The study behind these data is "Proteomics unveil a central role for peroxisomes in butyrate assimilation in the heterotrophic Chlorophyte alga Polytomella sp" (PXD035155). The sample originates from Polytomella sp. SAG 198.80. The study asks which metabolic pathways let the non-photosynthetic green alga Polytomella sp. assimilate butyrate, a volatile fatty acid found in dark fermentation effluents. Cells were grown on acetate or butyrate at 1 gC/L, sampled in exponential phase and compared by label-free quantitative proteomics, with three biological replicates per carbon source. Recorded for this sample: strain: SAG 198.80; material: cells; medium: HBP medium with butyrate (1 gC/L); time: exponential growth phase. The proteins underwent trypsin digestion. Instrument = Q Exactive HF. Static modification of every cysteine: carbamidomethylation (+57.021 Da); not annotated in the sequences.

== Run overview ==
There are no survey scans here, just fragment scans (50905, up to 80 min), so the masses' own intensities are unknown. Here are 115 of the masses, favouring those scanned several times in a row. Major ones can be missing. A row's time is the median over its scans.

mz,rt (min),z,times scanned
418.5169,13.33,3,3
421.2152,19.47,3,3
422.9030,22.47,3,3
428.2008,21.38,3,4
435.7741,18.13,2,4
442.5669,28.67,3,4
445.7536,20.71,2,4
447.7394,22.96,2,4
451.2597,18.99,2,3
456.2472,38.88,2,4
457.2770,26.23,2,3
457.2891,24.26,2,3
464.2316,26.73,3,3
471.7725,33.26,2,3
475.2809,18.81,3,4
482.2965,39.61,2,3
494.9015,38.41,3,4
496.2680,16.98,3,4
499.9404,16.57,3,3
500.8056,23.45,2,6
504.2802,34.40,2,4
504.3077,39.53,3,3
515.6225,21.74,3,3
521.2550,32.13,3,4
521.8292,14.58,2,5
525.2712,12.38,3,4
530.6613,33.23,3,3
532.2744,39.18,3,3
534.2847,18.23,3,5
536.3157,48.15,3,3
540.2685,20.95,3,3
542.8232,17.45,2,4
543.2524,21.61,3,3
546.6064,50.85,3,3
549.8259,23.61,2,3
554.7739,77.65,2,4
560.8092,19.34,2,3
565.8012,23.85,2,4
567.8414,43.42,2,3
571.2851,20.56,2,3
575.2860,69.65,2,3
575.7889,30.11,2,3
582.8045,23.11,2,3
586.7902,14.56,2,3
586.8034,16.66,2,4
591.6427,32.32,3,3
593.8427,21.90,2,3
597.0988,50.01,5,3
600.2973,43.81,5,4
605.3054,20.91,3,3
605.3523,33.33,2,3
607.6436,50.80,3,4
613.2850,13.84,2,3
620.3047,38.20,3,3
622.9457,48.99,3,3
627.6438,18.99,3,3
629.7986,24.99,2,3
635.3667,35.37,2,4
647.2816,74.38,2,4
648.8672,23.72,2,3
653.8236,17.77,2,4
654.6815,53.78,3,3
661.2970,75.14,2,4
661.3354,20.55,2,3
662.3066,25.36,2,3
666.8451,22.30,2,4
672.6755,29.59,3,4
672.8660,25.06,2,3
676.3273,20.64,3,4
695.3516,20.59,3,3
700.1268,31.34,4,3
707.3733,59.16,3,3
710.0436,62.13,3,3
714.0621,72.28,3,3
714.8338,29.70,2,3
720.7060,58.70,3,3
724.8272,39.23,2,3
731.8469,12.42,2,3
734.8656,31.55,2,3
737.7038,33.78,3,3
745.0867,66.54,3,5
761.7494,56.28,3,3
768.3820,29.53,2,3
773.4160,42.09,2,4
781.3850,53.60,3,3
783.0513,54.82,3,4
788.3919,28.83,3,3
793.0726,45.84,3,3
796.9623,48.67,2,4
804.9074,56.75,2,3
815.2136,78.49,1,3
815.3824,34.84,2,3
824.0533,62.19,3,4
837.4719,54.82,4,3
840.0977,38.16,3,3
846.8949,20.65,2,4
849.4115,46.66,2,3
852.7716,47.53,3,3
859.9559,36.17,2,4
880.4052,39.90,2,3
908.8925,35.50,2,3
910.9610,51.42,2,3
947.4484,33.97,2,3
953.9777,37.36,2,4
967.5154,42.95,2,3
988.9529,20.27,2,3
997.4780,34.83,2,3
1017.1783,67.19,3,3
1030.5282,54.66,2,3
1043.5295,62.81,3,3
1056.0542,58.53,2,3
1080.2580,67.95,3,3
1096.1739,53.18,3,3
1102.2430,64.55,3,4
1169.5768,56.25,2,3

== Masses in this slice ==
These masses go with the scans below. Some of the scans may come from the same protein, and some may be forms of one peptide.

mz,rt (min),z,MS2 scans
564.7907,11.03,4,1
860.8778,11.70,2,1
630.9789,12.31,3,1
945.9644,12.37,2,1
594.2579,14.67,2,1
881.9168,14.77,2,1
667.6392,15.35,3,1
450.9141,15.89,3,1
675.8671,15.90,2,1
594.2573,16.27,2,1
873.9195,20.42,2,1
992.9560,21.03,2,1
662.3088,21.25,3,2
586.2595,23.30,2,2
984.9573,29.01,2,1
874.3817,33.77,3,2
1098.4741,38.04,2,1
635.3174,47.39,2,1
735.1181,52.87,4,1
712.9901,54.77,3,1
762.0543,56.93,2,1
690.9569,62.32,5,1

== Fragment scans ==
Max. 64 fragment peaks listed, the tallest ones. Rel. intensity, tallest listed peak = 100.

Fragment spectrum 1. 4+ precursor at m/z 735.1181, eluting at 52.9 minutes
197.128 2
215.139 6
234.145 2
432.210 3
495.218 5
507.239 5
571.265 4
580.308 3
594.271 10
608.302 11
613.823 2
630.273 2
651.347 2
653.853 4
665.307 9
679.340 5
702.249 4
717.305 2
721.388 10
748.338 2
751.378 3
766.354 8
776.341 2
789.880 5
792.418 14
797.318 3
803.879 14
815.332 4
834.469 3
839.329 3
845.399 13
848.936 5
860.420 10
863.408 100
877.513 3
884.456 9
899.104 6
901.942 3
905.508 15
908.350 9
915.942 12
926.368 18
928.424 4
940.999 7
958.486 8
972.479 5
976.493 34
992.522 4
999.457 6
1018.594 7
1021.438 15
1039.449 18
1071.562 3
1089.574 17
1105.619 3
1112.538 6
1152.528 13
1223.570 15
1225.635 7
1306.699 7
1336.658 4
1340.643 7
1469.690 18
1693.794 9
Peak identities:
215.139 a2
234.145 y2
432.210 y9²⁺
495.218 internal LDEH
507.239 y5
594.271 y6
613.823 y12²⁺
665.307 y7
748.338 y8-H2O
766.354 y8
839.329 b7-H2O
845.399 y9-H2O
848.936 y16²⁺
863.408 y9
884.456 y17²⁺
899.104 y25³⁺
915.942 b16-H2O²⁺
926.368 b8-H2O
940.999 y18²⁺
958.486 y10-H2O
972.479 b17-H2O²⁺
976.493 y10
1039.449 b9-H2O
1071.562 y11-H2O
1089.574 y11
1152.528 b10-H2O
1223.570 b11-H2O
1336.658 b12-H2O
1693.794 b15-H2O
Top candidate: ELSETCHSILALLDEHLIPTASSGESK
How sure: 0.99
Protein: 14-3-3 domain-containing protein (PPAR00522_LOCUS3004, A0A7S0YEX3, Polytomella parva)

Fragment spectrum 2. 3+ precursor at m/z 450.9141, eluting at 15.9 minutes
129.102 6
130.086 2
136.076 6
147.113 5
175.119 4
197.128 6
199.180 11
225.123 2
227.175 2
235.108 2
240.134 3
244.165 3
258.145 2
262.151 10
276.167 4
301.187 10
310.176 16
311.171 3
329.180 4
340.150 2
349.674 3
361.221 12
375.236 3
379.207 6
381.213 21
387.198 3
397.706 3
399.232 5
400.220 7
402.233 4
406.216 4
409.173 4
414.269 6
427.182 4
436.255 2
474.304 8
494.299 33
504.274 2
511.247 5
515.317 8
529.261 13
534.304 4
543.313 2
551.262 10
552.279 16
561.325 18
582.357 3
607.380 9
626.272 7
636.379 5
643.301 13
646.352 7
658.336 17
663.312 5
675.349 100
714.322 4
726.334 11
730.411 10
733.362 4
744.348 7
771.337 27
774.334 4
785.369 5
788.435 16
Peak identities:
129.102 y1-H2O
130.086 y1-NH3
136.076 Imm-Y
147.113 y1
240.134 b2-H2O
258.145 b2
301.187 a3
310.176 y2
311.171 b3-H2O
329.180 b3
381.213 y3
400.220 b4
494.299 y4
511.247 b5-H2O
529.261 b5
607.380 y5
626.272 b6-NH3
643.301 b6
726.334 b7-H2O
744.348 b7
Top candidate: KEAAENTLLAYK
How sure: 0.99
Protein: 14-3-3 domain-containing protein (PPAR00522_LOCUS3004, A0A7S0YEX3, Polytomella parva)

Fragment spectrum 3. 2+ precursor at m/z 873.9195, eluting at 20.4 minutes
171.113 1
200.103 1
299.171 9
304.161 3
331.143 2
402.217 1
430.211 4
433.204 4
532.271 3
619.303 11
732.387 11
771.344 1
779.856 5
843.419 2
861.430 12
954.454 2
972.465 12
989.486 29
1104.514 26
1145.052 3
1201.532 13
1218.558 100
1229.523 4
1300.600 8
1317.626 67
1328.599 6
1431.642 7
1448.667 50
Peak identities:
171.113 b2
200.103 internal AQ
299.171 b3
304.161 y2
331.143 internal AQM
402.217 a4
430.211 b4
433.204 y3
532.271 y4
619.303 y5
732.387 y6
779.856 y13-H2O²⁺
843.419 y7-H2O
861.430 y7
972.465 y8-NH3
989.486 y8
1104.514 y9
1201.532 y10-NH3
1218.558 y10
1300.600 y11-NH3
1317.626 y11
1431.642 y12-NH3
1448.667 y12
Top candidate: VAQMVNDQELSVEER
How sure: 0.99
Protein: 14-3-3 domain-containing protein (PPAR00522_LOCUS3004, A0A7S0YEX3, Polytomella parva)

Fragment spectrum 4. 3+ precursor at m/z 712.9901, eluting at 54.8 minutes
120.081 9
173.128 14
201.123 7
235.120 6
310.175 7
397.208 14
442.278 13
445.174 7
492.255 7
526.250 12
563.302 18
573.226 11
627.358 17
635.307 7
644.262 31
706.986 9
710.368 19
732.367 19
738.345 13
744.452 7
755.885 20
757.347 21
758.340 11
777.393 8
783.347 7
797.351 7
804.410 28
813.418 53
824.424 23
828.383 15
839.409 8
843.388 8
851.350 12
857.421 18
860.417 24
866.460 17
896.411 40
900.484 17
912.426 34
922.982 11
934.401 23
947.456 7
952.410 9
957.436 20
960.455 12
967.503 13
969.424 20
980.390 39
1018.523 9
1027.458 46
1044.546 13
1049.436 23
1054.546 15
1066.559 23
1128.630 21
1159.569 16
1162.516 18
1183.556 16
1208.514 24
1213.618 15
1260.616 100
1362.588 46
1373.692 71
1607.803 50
Peak identities:
120.081 Imm-F
310.175 y2
397.208 y3
445.174 b4-NH3
526.250 y4
573.226 b5-H2O
644.262 b6-H2O
706.986 prec-H2O³⁺
738.345 y13²⁺
757.347 b7-H2O
758.340 b7-NH3
828.383 b8-H2O
912.426 y8
957.436 b9-H2O
969.424 y17²⁺
1049.436 y9
1162.516 y10
1208.514 b11-NH3
1362.588 y12
Top candidate: QAFDEAIAELDSLGEESYK, carrying a sodium ion in place of a proton (+21.982 Da) at an undetermined site
How sure: 0.90
Protein: 14-3-3 domain-containing protein (PPAR00522_LOCUS3004, A0A7S0YEX3, Polytomella parva)

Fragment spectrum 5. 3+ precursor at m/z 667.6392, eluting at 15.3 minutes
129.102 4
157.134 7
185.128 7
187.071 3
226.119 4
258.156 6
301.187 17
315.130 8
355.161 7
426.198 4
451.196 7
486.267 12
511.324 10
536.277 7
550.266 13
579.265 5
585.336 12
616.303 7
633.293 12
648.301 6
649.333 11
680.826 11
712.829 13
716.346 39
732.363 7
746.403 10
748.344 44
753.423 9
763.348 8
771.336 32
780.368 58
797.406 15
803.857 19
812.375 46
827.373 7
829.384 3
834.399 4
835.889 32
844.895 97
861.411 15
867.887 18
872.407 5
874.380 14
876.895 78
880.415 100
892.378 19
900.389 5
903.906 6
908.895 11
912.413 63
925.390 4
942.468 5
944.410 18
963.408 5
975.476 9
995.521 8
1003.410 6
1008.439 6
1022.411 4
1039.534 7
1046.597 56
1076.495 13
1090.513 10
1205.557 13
Peak identities:
157.134 a2
185.128 b2
258.156 y2-CH4SO
451.196 y3
486.267 y4-CH4SO
550.266 y4
585.336 y5-CH4SO
649.333 y5
771.336 y12-H2O²⁺
861.411 y7-CH4SO
876.895 y14-CH4SO²⁺
900.389 y14-NH3²⁺
908.895 y14²⁺
912.413 y15-CH4SO²⁺
944.410 y15²⁺
1076.495 b9
1205.557 b10
Top candidate: LAEQAERYDEM[Oxidation]VVEM[Oxidation]R
How sure: 0.90
Protein: 14-3-3 domain-containing protein (PPAR00522_LOCUS3004, A0A7S0YEX3, Polytomella parva)

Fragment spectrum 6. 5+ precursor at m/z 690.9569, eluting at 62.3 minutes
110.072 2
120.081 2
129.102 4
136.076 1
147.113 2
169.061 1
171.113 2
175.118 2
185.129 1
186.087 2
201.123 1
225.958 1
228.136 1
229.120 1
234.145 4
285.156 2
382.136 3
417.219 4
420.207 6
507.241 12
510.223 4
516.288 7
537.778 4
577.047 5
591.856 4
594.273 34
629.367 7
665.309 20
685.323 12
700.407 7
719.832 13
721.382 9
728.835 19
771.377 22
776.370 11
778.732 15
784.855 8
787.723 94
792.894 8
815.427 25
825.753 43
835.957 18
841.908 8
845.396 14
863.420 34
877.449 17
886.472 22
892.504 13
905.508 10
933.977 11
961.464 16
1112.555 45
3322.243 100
Peak identities:
110.072 Imm-H
129.102 a2
147.113 y1
185.129 internal LA
201.123 internal LS
229.120 internal VE
234.145 y2
382.136 internal DEH
420.207 y4
507.241 y5
594.273 y6
665.309 y7
685.323 b12²⁺
719.832 b13-H2O²⁺
728.835 b13²⁺
776.370 b14-H2O²⁺
787.723 b21³⁺
841.908 b15²⁺
845.396 y9-H2O
863.420 y9
877.449 b16²⁺
933.977 b17²⁺
1112.555 b20²⁺
Top candidate: GVVEKELSETCHSILALLDEHLIPTASSGESK isolated at M+1
How sure: 0.90
Protein: 14-3-3 domain-containing protein (PPAR00522_LOCUS3004, A0A7S0YEX3, Polytomella parva)

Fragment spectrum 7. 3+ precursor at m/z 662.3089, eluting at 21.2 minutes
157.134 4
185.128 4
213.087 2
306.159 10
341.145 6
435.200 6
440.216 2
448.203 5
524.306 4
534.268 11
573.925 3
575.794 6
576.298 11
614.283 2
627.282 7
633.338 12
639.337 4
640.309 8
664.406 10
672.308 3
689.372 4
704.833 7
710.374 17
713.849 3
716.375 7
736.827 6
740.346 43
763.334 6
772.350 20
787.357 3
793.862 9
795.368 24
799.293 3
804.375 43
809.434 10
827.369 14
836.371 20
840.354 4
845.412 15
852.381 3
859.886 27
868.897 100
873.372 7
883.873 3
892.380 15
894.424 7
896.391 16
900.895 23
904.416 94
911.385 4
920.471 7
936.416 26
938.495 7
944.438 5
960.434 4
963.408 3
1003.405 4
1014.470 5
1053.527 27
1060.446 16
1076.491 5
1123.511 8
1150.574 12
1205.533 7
Relative to scan 5, the neutral mass is about 15.99 Da lighter. Recurring here: scan 5's b2, b9 and b10. Moved by the same mass, divided by the ion's charge: that scan's y3 to 435.200, y4 to 534.268, y5 to 633.338, y14²⁺ to 900.895, y15²⁺ to 936.416.
Peak identities:
157.134 a2
185.128 b2
306.159 y2
435.200 y3
534.268 y4
633.338 y5
640.309 y10-CH4SO²⁺
672.308 y10²⁺
704.833 y11-CH4SO²⁺
716.375 y6-CH4SO
736.827 y11²⁺
740.346 y12-CH4SO²⁺
763.334 y6-NH3
772.350 y12²⁺
804.375 y13-CH4SO²⁺
827.369 y13-H2O²⁺
836.371 y13²⁺
845.412 y7-CH4SO
868.897 y14-CH4SO²⁺
892.380 y7-NH3
900.895 y14²⁺
904.416 y15-CH4SO²⁺
936.416 y15²⁺
944.438 b8-NH3
1076.491 b9
1123.511 y9-CH4SO
1205.533 b10
Top candidate: LAEQAERYDEM[Oxidation]VVEMR
How sure: 0.99
Protein: 14-3-3 domain-containing protein (PPAR00522_LOCUS3004, A0A7S0YEX3, Polytomella parva)
Probably co-isolated: ATPDQVADYTLK, 2+, precursor 661.34. Ions: y4 524.306, y5 639.337, y6 710.374, y7 809.434

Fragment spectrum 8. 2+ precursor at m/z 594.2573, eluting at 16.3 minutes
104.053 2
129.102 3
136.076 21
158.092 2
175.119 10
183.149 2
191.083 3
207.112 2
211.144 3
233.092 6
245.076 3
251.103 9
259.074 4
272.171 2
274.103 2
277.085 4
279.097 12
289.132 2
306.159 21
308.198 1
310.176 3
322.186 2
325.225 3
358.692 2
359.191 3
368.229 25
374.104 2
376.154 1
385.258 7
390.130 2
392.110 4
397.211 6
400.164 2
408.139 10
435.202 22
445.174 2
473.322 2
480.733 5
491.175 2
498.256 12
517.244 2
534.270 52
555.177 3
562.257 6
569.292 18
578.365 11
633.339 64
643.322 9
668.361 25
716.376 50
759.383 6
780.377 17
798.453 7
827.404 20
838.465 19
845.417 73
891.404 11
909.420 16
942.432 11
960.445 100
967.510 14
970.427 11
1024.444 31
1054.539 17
Relative to scan 7, the neutral mass is about 797.40 Da lighter. The peaks in common include scan 7's y2, y3, y4 and y5.
Peak identities:
104.053 Imm-M
136.076 Imm-Y
158.092 y1-NH3
175.119 y1
251.103 a2
279.097 b2
289.132 y2-NH3
306.159 y2
374.104 internal DEM[Oxidation]-H2O
376.154 internal EM[Oxidation]V
390.130 b3-H2O
392.110 internal DEM[Oxidation]
408.139 b3
435.202 y3
491.175 b4-CH4SO
517.244 y4-NH3
534.270 y4
555.177 b4
562.257 prec-CH4SO²⁺
633.339 y5
716.376 y6-CH4SO
780.377 y6
845.417 y7-CH4SO
891.404 y7-H2O
909.420 y7
960.445 y8-CH4SO
1024.444 y8
Top candidate: YDEM[Oxidation]VVEMR
How sure: 0.99
Protein: 14-3-3 domain-containing protein (PPAR00522_LOCUS3004, A0A7S0YEX3, Polytomella parva)

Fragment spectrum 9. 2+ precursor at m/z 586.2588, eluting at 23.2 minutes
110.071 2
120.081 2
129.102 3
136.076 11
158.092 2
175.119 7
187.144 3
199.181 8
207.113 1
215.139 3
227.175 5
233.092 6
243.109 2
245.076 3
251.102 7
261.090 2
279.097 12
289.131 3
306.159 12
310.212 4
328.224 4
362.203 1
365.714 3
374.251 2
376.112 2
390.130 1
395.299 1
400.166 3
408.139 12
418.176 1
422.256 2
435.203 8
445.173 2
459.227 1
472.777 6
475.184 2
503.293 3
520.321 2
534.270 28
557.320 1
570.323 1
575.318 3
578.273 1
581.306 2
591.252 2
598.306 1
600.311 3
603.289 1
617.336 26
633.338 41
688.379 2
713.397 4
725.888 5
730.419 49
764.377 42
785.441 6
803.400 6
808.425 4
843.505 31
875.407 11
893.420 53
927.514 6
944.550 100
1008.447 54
Relative to scan 8, the neutral mass is about 16.00 Da lighter. Shared peaks include scan 8's b2, b3, y1, y2, y3, y4 and y5. Moved by the same mass: scan 8's y6 to 764.377, y7 to 893.420, y8 to 1008.447.
Peak identities:
136.076 Imm-Y
158.092 y1-NH3
175.119 y1
245.076 internal DE
251.102 a2
261.090 b2-H2O
279.097 b2
289.131 y2-NH3
306.159 y2
390.130 b3-H2O
408.139 b3
418.176 y3-NH3
435.203 y3
459.227 internal EMVV
475.184 internal DEMV
534.270 y4
633.338 y5
764.377 y6
875.407 y7-H2O
893.420 y7
1008.447 y8
Top candidate: YDEMVVEMR
How sure: 0.99
Protein: 14-3-3 domain-containing protein (PPAR00522_LOCUS3004, A0A7S0YEX3, Polytomella parva)
Probably co-isolated: LLTLLNEAKR, 2+, precursor 585.86. Ions: b2 227.175, b3 328.224, y3 374.251, y4 503.293, y5 617.336, y6 730.419, y7 843.505, y8 944.550

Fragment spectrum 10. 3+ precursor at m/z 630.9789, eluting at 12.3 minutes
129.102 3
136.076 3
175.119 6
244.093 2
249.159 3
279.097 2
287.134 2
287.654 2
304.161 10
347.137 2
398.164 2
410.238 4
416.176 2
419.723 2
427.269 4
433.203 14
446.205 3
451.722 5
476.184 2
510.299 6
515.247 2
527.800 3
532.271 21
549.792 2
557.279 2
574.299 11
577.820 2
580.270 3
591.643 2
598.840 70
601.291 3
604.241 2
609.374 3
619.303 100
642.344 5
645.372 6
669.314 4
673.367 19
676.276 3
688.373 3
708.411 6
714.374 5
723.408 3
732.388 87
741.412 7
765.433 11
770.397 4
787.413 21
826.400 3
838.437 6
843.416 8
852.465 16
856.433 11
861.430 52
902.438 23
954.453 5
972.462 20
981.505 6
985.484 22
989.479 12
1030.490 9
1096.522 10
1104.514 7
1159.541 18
Relative to scan 3, the neutral mass is about 144.09 Da heavier. The peaks in common include that scan's y2, y3, y4, y5, y6, y7, y8 and y9. Shifted by that mass: that scan's b4 to 574.299 (b5 here).
Peak identities:
175.119 y1
244.093 internal DQ
287.134 y2-NH3
287.654 b5²⁺
304.161 y2
347.137 internal AQM[Oxidation]
410.238 b4-NH3
416.176 y3-NH3
427.269 b4
433.203 y3
446.205 internal VAQM[Oxidation]
451.722 b8²⁺
510.299 b5-CH4SO
515.247 y4-NH3
532.271 y4
557.279 b5-NH3
574.299 b5
580.270 b10²⁺
601.291 y5-H2O
609.374 b6-CH4SO
619.303 y5
645.372 a6
673.367 b6
714.374 y6-H2O
723.408 b7-CH4SO
732.388 y6
787.413 b7
838.437 b8-CH4SO
843.416 y7-H2O
861.430 y7
902.438 b8
972.462 y8-NH3
989.479 y8
1030.490 b9
1104.514 y9
1159.541 b10
Top candidate: KVAQM[Oxidation]VNDQELSVEER
How sure: 0.99
Protein: 14-3-3 domain-containing protein (PPAR00522_LOCUS3004, A0A7S0YEX3, Polytomella parva)

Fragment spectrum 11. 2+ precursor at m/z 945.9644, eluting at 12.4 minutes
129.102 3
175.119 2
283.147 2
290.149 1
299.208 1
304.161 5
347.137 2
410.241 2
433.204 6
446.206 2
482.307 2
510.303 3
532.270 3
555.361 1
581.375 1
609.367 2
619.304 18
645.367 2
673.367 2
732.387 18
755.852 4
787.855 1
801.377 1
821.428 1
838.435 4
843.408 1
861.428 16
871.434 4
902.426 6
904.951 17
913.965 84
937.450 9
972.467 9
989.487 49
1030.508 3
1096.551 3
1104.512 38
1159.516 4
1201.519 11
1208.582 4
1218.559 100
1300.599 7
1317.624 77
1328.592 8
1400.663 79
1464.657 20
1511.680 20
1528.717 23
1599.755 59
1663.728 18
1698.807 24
The same neutral mass as scan 10, at another charge and at about the same time. The peaks in common include scan 10's y2, y3, y4, y5, y6, y7, y8 and y9.
Peak identities:
175.119 y1
299.208 b3
304.161 y2
347.137 internal AQM[Oxidation]
410.241 b4-NH3
433.204 y3
446.206 internal VAQM[Oxidation]
510.303 b5-CH4SO
532.270 y4
609.367 b6-CH4SO
619.304 y5
673.367 b6
732.387 y6
787.855 y13-H2O²⁺
838.435 b8-CH4SO
861.428 y7
913.965 prec-CH4SO²⁺
937.450 prec-NH3²⁺
972.467 y8-NH3
989.487 y8
1104.512 y9
1201.519 y10-NH3
1218.559 y10
1300.599 y11-NH3
1317.624 y11
1400.663 y12-CH4SO
1464.657 y12
1528.717 y13-CH4SO
1599.755 y14-CH4SO
1698.807 b15-H2O
Top candidate: KVAQM[Oxidation]VNDQELSVEER
How sure: 0.99
Protein: 14-3-3 domain-containing protein (PPAR00522_LOCUS3004, A0A7S0YEX3, Polytomella parva)

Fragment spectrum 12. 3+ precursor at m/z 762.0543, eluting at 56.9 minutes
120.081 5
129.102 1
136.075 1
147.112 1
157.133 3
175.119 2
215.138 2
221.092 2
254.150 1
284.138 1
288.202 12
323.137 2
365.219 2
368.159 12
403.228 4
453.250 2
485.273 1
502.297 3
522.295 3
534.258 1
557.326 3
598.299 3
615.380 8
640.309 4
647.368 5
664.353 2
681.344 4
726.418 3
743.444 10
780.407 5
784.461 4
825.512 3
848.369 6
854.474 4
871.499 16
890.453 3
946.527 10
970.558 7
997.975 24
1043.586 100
Peak identities: no assignments
Top candidate: unknown

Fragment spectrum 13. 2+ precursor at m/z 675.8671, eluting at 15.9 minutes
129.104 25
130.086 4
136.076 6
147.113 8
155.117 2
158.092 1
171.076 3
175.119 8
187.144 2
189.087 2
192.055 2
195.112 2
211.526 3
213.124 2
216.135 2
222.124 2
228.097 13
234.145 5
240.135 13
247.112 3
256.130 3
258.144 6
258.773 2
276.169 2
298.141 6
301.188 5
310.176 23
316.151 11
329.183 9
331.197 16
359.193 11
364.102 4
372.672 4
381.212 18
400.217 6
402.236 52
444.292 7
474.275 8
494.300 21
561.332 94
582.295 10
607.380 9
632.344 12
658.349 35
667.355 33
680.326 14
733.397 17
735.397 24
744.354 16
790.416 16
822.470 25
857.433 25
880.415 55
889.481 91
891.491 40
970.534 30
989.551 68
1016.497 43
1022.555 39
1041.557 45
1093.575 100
The same neutral mass as scan 2, at another charge and at about the same time. The peaks in common include that scan's b3, b4, b7, y1, y2, y3, y4 and y5.
Peak identities:
130.086 y1-NH3
136.076 Imm-Y
147.113 y1
240.135 b2-H2O
258.144 b2
301.188 a3
310.176 y2
329.183 b3
372.672 b7²⁺
381.212 y3
400.217 b4
494.300 y4
607.380 y5
667.355 prec-NH3²⁺
744.354 b7
822.470 y7
857.433 b8
970.534 b9
1022.555 y9
1041.557 b10
1093.575 y10
Top candidate: KEAAENTLLAYK
How sure: 0.99
Protein: 14-3-3 domain-containing protein (PPAR00522_LOCUS3004, A0A7S0YEX3, Polytomella parva)

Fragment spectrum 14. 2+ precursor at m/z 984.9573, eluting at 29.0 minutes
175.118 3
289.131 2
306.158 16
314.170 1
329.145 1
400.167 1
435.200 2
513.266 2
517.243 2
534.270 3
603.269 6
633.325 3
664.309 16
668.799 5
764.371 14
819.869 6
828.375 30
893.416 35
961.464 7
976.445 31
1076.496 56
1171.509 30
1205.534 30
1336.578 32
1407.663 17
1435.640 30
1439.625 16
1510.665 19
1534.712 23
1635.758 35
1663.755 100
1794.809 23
Against scan 7, this peptide measures about 16.00 Da lighter. Recurring here: that scan's b9, b10, y2, y3 and y4. Shifted by that mass, divided by the ion's charge: scan 7's y10²⁺ to 664.309, y13²⁺ to 828.375.
Peak identities:
175.118 y1
289.131 y2-NH3
306.158 y2
314.170 b3
329.145 internal AEQ
435.200 y3
513.266 b5
517.243 y4-NH3
534.270 y4
603.269 b10²⁺
664.309 y10²⁺
668.799 b11²⁺
764.371 y6
819.869 y13-NH3²⁺
828.375 y13²⁺
893.416 y7
961.464 b8
976.445 prec-NH3²⁺
1076.496 b9
1171.509 y9
1205.534 b10
1336.578 b11
1435.640 b12
1439.625 y11-NH3
1510.665 y12-NH3
1534.712 b13
1635.758 a14
1663.755 b14
1794.809 b15
Top candidate: LAEQAERYDEMVVEMR
How sure: 0.99
Protein: 14-3-3 domain-containing protein (PPAR00522_LOCUS3004, A0A7S0YEX3, Polytomella parva)

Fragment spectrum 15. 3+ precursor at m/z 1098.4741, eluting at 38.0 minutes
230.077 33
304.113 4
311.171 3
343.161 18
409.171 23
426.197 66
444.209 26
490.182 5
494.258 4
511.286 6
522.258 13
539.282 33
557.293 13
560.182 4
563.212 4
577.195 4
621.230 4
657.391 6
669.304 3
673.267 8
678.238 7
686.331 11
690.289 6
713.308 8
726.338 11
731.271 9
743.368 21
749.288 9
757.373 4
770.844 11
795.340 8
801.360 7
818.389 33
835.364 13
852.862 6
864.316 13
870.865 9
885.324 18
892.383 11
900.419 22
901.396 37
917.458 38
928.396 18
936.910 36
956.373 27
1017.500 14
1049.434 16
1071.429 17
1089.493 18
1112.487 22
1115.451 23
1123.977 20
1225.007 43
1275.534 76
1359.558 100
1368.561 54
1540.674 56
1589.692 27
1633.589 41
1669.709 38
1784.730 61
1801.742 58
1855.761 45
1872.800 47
Peak identities:
230.077 b2
304.113 internal TSD
343.161 b3
426.197 b4-H2O
444.209 b4
539.282 b5-H2O
557.293 b5
560.182 y5-NH3
673.267 y6-NH3
690.289 y6
726.338 b6-NH3
743.368 b6
795.340 y14²⁺
801.360 y7-NH3
818.389 y7
852.862 y15²⁺
892.383 y16-H2O²⁺
900.419 y8-NH3
901.396 y16²⁺
917.458 y8
928.396 y17-NH3²⁺
936.910 y17²⁺
1049.434 y19-H2O²⁺
1089.493 y10
1115.451 y20-NH3²⁺
1123.977 y20²⁺
1225.007 y22²⁺
1275.534 y23²⁺
1359.558 y24-H2O²⁺
1368.561 y24²⁺
1589.692 y14
1784.730 y16-NH3
1855.761 y17-NH3
1872.800 y17
Top candidate: DNLTLWTSDMQDAPDNDRDGDVKLEDAEN isolated at M+1
How sure: 0.99
Protein: 14-3-3 domain-containing protein (PPAR00522_LOCUS3004, A0A7S0YEX3, Polytomella parva)

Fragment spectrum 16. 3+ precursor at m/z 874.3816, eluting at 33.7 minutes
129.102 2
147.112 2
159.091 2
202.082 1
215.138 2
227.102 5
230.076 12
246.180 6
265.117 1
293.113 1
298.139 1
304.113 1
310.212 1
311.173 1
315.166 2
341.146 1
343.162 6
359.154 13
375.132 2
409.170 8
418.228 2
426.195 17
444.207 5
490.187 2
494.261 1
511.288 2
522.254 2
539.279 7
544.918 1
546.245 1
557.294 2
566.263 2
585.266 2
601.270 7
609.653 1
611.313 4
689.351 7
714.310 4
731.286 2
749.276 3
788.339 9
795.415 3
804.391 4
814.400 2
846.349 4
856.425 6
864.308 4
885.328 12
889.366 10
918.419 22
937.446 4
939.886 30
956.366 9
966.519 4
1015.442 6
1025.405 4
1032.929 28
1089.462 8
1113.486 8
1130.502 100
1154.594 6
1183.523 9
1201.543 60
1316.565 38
Peak identities:
129.102 y1-H2O
147.112 y1
159.091 Imm-W
202.082 a2
215.138 internal LT
230.076 b2
246.180 y2
304.113 internal TSD
315.166 a3
343.162 b3
375.132 internal DMQ
418.228 y4
426.195 b4-H2O
444.207 b4
490.187 internal WTSD
539.279 b5-H2O
557.294 b5
601.270 y11²⁺
689.351 y6
714.310 y13-NH3²⁺
788.339 y14²⁺
804.391 y7
889.366 y16²⁺
918.419 y8
939.886 y17²⁺
1015.442 y9-H2O
1032.929 y18²⁺
1089.462 y19²⁺
1113.486 y10-NH3
1130.502 y10
1183.523 y11-H2O
1201.543 y11
1316.565 y12
Top candidate: DNLTLWTSDMQDAPDNDRDGDVK
How sure: 0.99
Protein: 14-3-3 domain-containing protein (PPAR00522_LOCUS3004, A0A7S0YEX3, Polytomella parva)

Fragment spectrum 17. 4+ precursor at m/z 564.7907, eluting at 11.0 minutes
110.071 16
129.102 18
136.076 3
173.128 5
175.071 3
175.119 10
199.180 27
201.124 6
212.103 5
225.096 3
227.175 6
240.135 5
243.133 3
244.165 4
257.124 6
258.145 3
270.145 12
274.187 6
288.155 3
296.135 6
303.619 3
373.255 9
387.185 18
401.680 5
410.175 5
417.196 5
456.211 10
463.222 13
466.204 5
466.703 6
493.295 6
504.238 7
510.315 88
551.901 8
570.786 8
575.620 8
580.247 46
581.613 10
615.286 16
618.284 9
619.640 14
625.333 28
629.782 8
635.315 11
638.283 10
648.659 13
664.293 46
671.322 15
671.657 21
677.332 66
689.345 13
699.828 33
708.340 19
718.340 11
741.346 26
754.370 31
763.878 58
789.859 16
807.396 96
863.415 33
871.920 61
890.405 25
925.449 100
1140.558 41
Peak identities:
110.071 Imm-H
173.128 internal IS-CO
175.071 internal SS
175.119 y1
199.180 a2
201.124 internal IS
227.175 b2
240.135 internal KE-H2O
243.133 internal IE
258.145 internal KE
270.145 internal ISS-H2O
274.187 y2
288.155 internal ISS
373.255 y3
387.185 internal KEE
417.196 internal SSIE
463.222 y8²⁺
493.295 y4-NH3
510.315 y4
570.786 y10²⁺
581.613 y15³⁺
625.333 y5
635.315 y11²⁺
677.332 y18³⁺
699.828 y12²⁺
754.370 y6
763.878 y13²⁺
807.396 y14²⁺
863.415 y15-NH3²⁺
871.920 y15²⁺
925.449 y8
1140.558 y10
Top candidate: IISSIESKEESKGNEDHVVR
How sure: 0.99
Protein: 14-3-3 domain-containing protein (PPAR00522_LOCUS3004, A0A7S0YEX3, Polytomella parva)

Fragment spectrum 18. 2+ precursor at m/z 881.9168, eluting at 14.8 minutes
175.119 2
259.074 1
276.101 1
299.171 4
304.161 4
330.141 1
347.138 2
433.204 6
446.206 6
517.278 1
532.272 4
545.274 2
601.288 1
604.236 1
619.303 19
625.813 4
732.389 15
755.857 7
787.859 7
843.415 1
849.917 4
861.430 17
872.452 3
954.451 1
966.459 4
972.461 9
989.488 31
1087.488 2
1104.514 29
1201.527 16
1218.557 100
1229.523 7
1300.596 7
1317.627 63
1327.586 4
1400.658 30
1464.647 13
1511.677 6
Compared with scan 3, this peptide measures about 15.99 Da heavier. Recurring here: scan 3's y4, y5, y6, y7, y8, y9, y10 and y11. Shifted by that mass: scan 3's b4 to 446.206.
Peak identities:
175.119 y1
276.101 internal QM[Oxidation]
299.171 b3
304.161 y2
347.138 internal AQM[Oxidation]
433.204 y3
446.206 b4
517.278 a5
532.272 y4
545.274 b5
601.288 y5-H2O
619.303 y5
732.389 y6
787.859 y13-H2O²⁺
843.415 y7-H2O
849.917 prec-CH4SO²⁺
861.430 y7
972.461 y8-NH3
989.488 y8
1087.488 y9-NH3
1104.514 y9
1201.527 y10-NH3
1218.557 y10
1300.596 y11-NH3
1317.627 y11
1400.658 y12-CH4SO
Top candidate: VAQM[Oxidation]VNDQELSVEER
How sure: 0.99
Protein: 14-3-3 domain-containing protein (PPAR00522_LOCUS3004, A0A7S0YEX3, Polytomella parva)

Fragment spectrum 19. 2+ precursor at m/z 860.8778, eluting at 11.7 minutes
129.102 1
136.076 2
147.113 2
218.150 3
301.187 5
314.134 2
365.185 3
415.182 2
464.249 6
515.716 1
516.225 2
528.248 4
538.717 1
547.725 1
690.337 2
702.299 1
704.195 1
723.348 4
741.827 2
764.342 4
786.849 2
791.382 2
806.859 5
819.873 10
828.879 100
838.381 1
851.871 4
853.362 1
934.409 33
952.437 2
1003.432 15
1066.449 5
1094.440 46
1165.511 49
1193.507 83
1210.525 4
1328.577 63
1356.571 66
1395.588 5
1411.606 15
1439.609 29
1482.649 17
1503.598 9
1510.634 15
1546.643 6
Peak identities:
129.102 y1-H2O
136.076 Imm-Y
147.113 y1
218.150 y2
301.187 y3-CH4SO
314.134 b3-H2O
365.185 y3
415.182 b4-H2O
464.249 y4-CH4SO
516.225 b5-H2O
528.248 y4
538.717 b9-H2O²⁺
547.725 b9²⁺
690.337 b6
723.348 y6-CH4SO
828.879 prec-CH4SO²⁺
851.871 prec-H2O²⁺
934.409 b8
1066.449 a9
1094.440 b9
1165.511 a10
1193.507 b10
1328.577 a11
1356.571 b11
1439.609 b12-CH4SO
1503.598 b12
Top candidate: [Acetyl]-STTTTREDCVYM[Oxidation]AK
How sure: 0.99
Protein: 14-3-3 domain-containing protein (PPAR00522_LOCUS3004, A0A7S0YEX3, Polytomella parva)

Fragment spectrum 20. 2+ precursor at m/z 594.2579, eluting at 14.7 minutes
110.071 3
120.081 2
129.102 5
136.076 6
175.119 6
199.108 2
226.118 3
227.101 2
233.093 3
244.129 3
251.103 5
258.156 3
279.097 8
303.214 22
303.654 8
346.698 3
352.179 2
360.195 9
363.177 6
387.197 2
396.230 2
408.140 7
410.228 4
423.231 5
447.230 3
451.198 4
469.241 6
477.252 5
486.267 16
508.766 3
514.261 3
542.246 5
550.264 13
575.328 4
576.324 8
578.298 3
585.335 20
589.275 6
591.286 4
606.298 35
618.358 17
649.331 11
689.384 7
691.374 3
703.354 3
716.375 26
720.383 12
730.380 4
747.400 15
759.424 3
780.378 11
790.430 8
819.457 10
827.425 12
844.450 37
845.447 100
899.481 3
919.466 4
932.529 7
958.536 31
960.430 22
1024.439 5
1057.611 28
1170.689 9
The same precursor as scan 8, but 2 min earlier. A modification may sit on another residue here, which would move the fragments between the two sites. Recurring here: that scan's b2, b3, y1, y6 and y8.
Peak identities:
136.076 Imm-Y
175.119 y1
251.103 a2
258.156 y2-CH4SO
279.097 b2
387.197 y3-CH4SO
408.140 b3
451.198 y3
486.267 y4-CH4SO
550.264 y4
585.335 y5-CH4SO
649.331 y5
716.375 y6-CH4SO
780.378 y6
1024.439 y8
Top candidate: YDEMVVEM[Oxidation]R
How sure: 0.90
Protein: 14-3-3 domain-containing protein (PPAR00522_LOCUS3004, A0A7S0YEX3, Polytomella parva)

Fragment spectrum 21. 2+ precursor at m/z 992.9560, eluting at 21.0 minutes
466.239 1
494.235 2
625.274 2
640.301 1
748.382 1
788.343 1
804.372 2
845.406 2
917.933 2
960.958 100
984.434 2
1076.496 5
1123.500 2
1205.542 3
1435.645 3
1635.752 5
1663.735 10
Compared with scan 14, the neutral mass is about 16.00 Da heavier. The peaks in common include scan 14's b9, b10, b12 and b14.
Peak identities:
625.274 b6-NH3
960.958 prec-CH4SO²⁺
984.434 prec-NH3²⁺
1076.496 b9
1205.542 b10
1435.645 b12
1663.735 b14
Top candidate: LAEQAERYDEMVVEM[Oxidation]R
How sure: 0.80
Alternatives: LAEQAERYDEM[Oxidation]VVEMR (prob. 0.10)
These differ only in where the modification sits.
Protein: 14-3-3 domain-containing protein (PPAR00522_LOCUS3004, A0A7S0YEX3, Polytomella parva)

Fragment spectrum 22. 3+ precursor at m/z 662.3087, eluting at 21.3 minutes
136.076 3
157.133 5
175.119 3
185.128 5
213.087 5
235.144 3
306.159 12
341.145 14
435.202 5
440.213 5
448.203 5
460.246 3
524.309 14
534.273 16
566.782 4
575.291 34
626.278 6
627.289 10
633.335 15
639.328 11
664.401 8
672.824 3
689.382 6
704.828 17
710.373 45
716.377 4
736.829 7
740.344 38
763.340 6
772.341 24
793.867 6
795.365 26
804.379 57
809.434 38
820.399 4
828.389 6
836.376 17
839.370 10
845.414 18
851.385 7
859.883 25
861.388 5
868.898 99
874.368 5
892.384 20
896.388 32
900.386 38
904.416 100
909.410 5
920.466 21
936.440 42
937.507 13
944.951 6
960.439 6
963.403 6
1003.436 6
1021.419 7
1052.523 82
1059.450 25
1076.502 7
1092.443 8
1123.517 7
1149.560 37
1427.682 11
The same precursor as scan 7 and at about the same time. The peaks in common include that scan's b9, y2, y3, y4, y5, y11²⁺, y12²⁺ and y13²⁺.
Peak identities:
136.076 Imm-Y
157.133 a2
175.119 y1
185.128 b2
306.159 y2
435.202 y3
534.273 y4
633.335 y5
704.828 y11-CH4SO²⁺
716.377 y6-CH4SO
736.829 y11²⁺
740.344 y12-CH4SO²⁺
763.340 y6-NH3
772.341 y12²⁺
804.379 y13-CH4SO²⁺
836.376 y13²⁺
845.414 y7-CH4SO
892.384 y7-NH3
909.410 y7
960.439 y8-CH4SO
1076.502 b9
Top candidate: LAEQAERYDEM[Oxidation]VVEMR
How sure: 0.90
Protein: 14-3-3 domain-containing protein (PPAR00522_LOCUS3004, A0A7S0YEX3, Polytomella parva)

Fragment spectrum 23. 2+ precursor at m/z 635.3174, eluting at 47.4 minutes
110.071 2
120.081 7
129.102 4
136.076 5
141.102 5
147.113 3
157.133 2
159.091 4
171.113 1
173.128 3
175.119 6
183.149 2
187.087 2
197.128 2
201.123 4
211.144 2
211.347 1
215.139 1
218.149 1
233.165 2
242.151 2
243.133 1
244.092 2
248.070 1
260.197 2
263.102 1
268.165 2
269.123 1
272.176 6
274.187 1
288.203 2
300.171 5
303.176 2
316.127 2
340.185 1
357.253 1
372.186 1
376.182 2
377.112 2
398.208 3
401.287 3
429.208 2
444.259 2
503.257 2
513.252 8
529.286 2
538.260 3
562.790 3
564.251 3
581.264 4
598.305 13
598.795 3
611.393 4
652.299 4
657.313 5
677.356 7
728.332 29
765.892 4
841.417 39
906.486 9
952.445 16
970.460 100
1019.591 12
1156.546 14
Peak identities:
120.081 Imm-F
136.076 Imm-Y
159.091 Imm-W
175.119 y1
215.139 internal EL-CO
243.133 internal EL
272.176 a2
300.171 b2
316.127 internal WE
429.208 b3
538.260 internal LFNY
564.251 y4-NH3
581.264 y4
728.332 y5
841.417 y6
952.445 y7-H2O
970.460 y7
1156.546 y8
Top candidate: LWELFNYER
How sure: 0.99
Protein: Sin3 C-terminal domain-containing protein (PPAR00522_LOCUS9675, A0A7S0V1N1, Polytomella parva)

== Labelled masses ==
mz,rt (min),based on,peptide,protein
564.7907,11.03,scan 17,IISSIESKEESKGNEDHVVR,14-3-3 domain-containing protein (A0A7S0YEX3)
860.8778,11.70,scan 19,[Acetyl]-STTTTREDCVYM[Oxidation]AK,14-3-3 domain-containing protein (A0A7S0YEX3)
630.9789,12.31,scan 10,KVAQM[Oxidation]VNDQELSVEER,14-3-3 domain-containing protein (A0A7S0YEX3)
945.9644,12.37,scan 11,KVAQM[Oxidation]VNDQELSVEER,14-3-3 domain-containing protein (A0A7S0YEX3)
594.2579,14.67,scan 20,YDEMVVEM[Oxidation]R,14-3-3 domain-containing protein (A0A7S0YEX3)
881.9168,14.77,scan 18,VAQM[Oxidation]VNDQELSVEER,14-3-3 domain-containing protein (A0A7S0YEX3)
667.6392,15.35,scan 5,LAEQAERYDEM[Oxidation]VVEM[Oxidation]R,14-3-3 domain-containing protein (A0A7S0YEX3)
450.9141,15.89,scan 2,KEAAENTLLAYK,14-3-3 domain-containing protein (A0A7S0YEX3)
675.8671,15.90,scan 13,KEAAENTLLAYK,14-3-3 domain-containing protein (A0A7S0YEX3)
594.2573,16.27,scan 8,YDEM[Oxidation]VVEMR,14-3-3 domain-containing protein (A0A7S0YEX3)
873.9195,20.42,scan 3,VAQMVNDQELSVEER,14-3-3 domain-containing protein (A0A7S0YEX3)
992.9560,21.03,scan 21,LAEQAERYDEMVVEM[Oxidation]R (site uncertain),14-3-3 domain-containing protein (A0A7S0YEX3)
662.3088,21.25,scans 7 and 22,LAEQAERYDEM[Oxidation]VVEMR,14-3-3 domain-containing protein (A0A7S0YEX3)
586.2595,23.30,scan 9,YDEMVVEMR,14-3-3 domain-containing protein (A0A7S0YEX3)
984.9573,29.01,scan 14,LAEQAERYDEMVVEMR,14-3-3 domain-containing protein (A0A7S0YEX3)
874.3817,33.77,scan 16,DNLTLWTSDMQDAPDNDRDGDVK,14-3-3 domain-containing protein (A0A7S0YEX3)
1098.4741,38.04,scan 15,DNLTLWTSDMQDAPDNDRDGDVKLEDAEN isolated at M+1,14-3-3 domain-containing protein (A0A7S0YEX3)
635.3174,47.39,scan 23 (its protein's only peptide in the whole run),LWELFNYER,Sin3 C-terminal domain-containing protein (A0A7S0V1N1) (rests on one peptide)
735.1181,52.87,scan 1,ELSETCHSILALLDEHLIPTASSGESK,14-3-3 domain-containing protein (A0A7S0YEX3)
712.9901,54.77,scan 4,"QAFDEAIAELDSLGEESYK plus a sodium ion in place of a proton (+21.982 Da), site not determined",14-3-3 domain-containing protein (A0A7S0YEX3)
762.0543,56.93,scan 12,unknown,-
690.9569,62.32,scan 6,GVVEKELSETCHSILALLDEHLIPTASSGESK isolated at M+1,14-3-3 domain-containing protein (A0A7S0YEX3)

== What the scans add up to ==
- Scans 1, 2, 3, 4, 5, 6, 7, 8, 9, 10, 11, 13, 14, 15, 16, 17, 18, 19, 20, 21 and 22: 12 peptides of 14-3-3 domain-containing protein (PPAR00522_LOCUS3004, A0A7S0YEX3, Polytomella parva). These scans cover residues 2-47, 67-86, 92-123, 147-158, 202-220 and 231-259 of its 259 residues.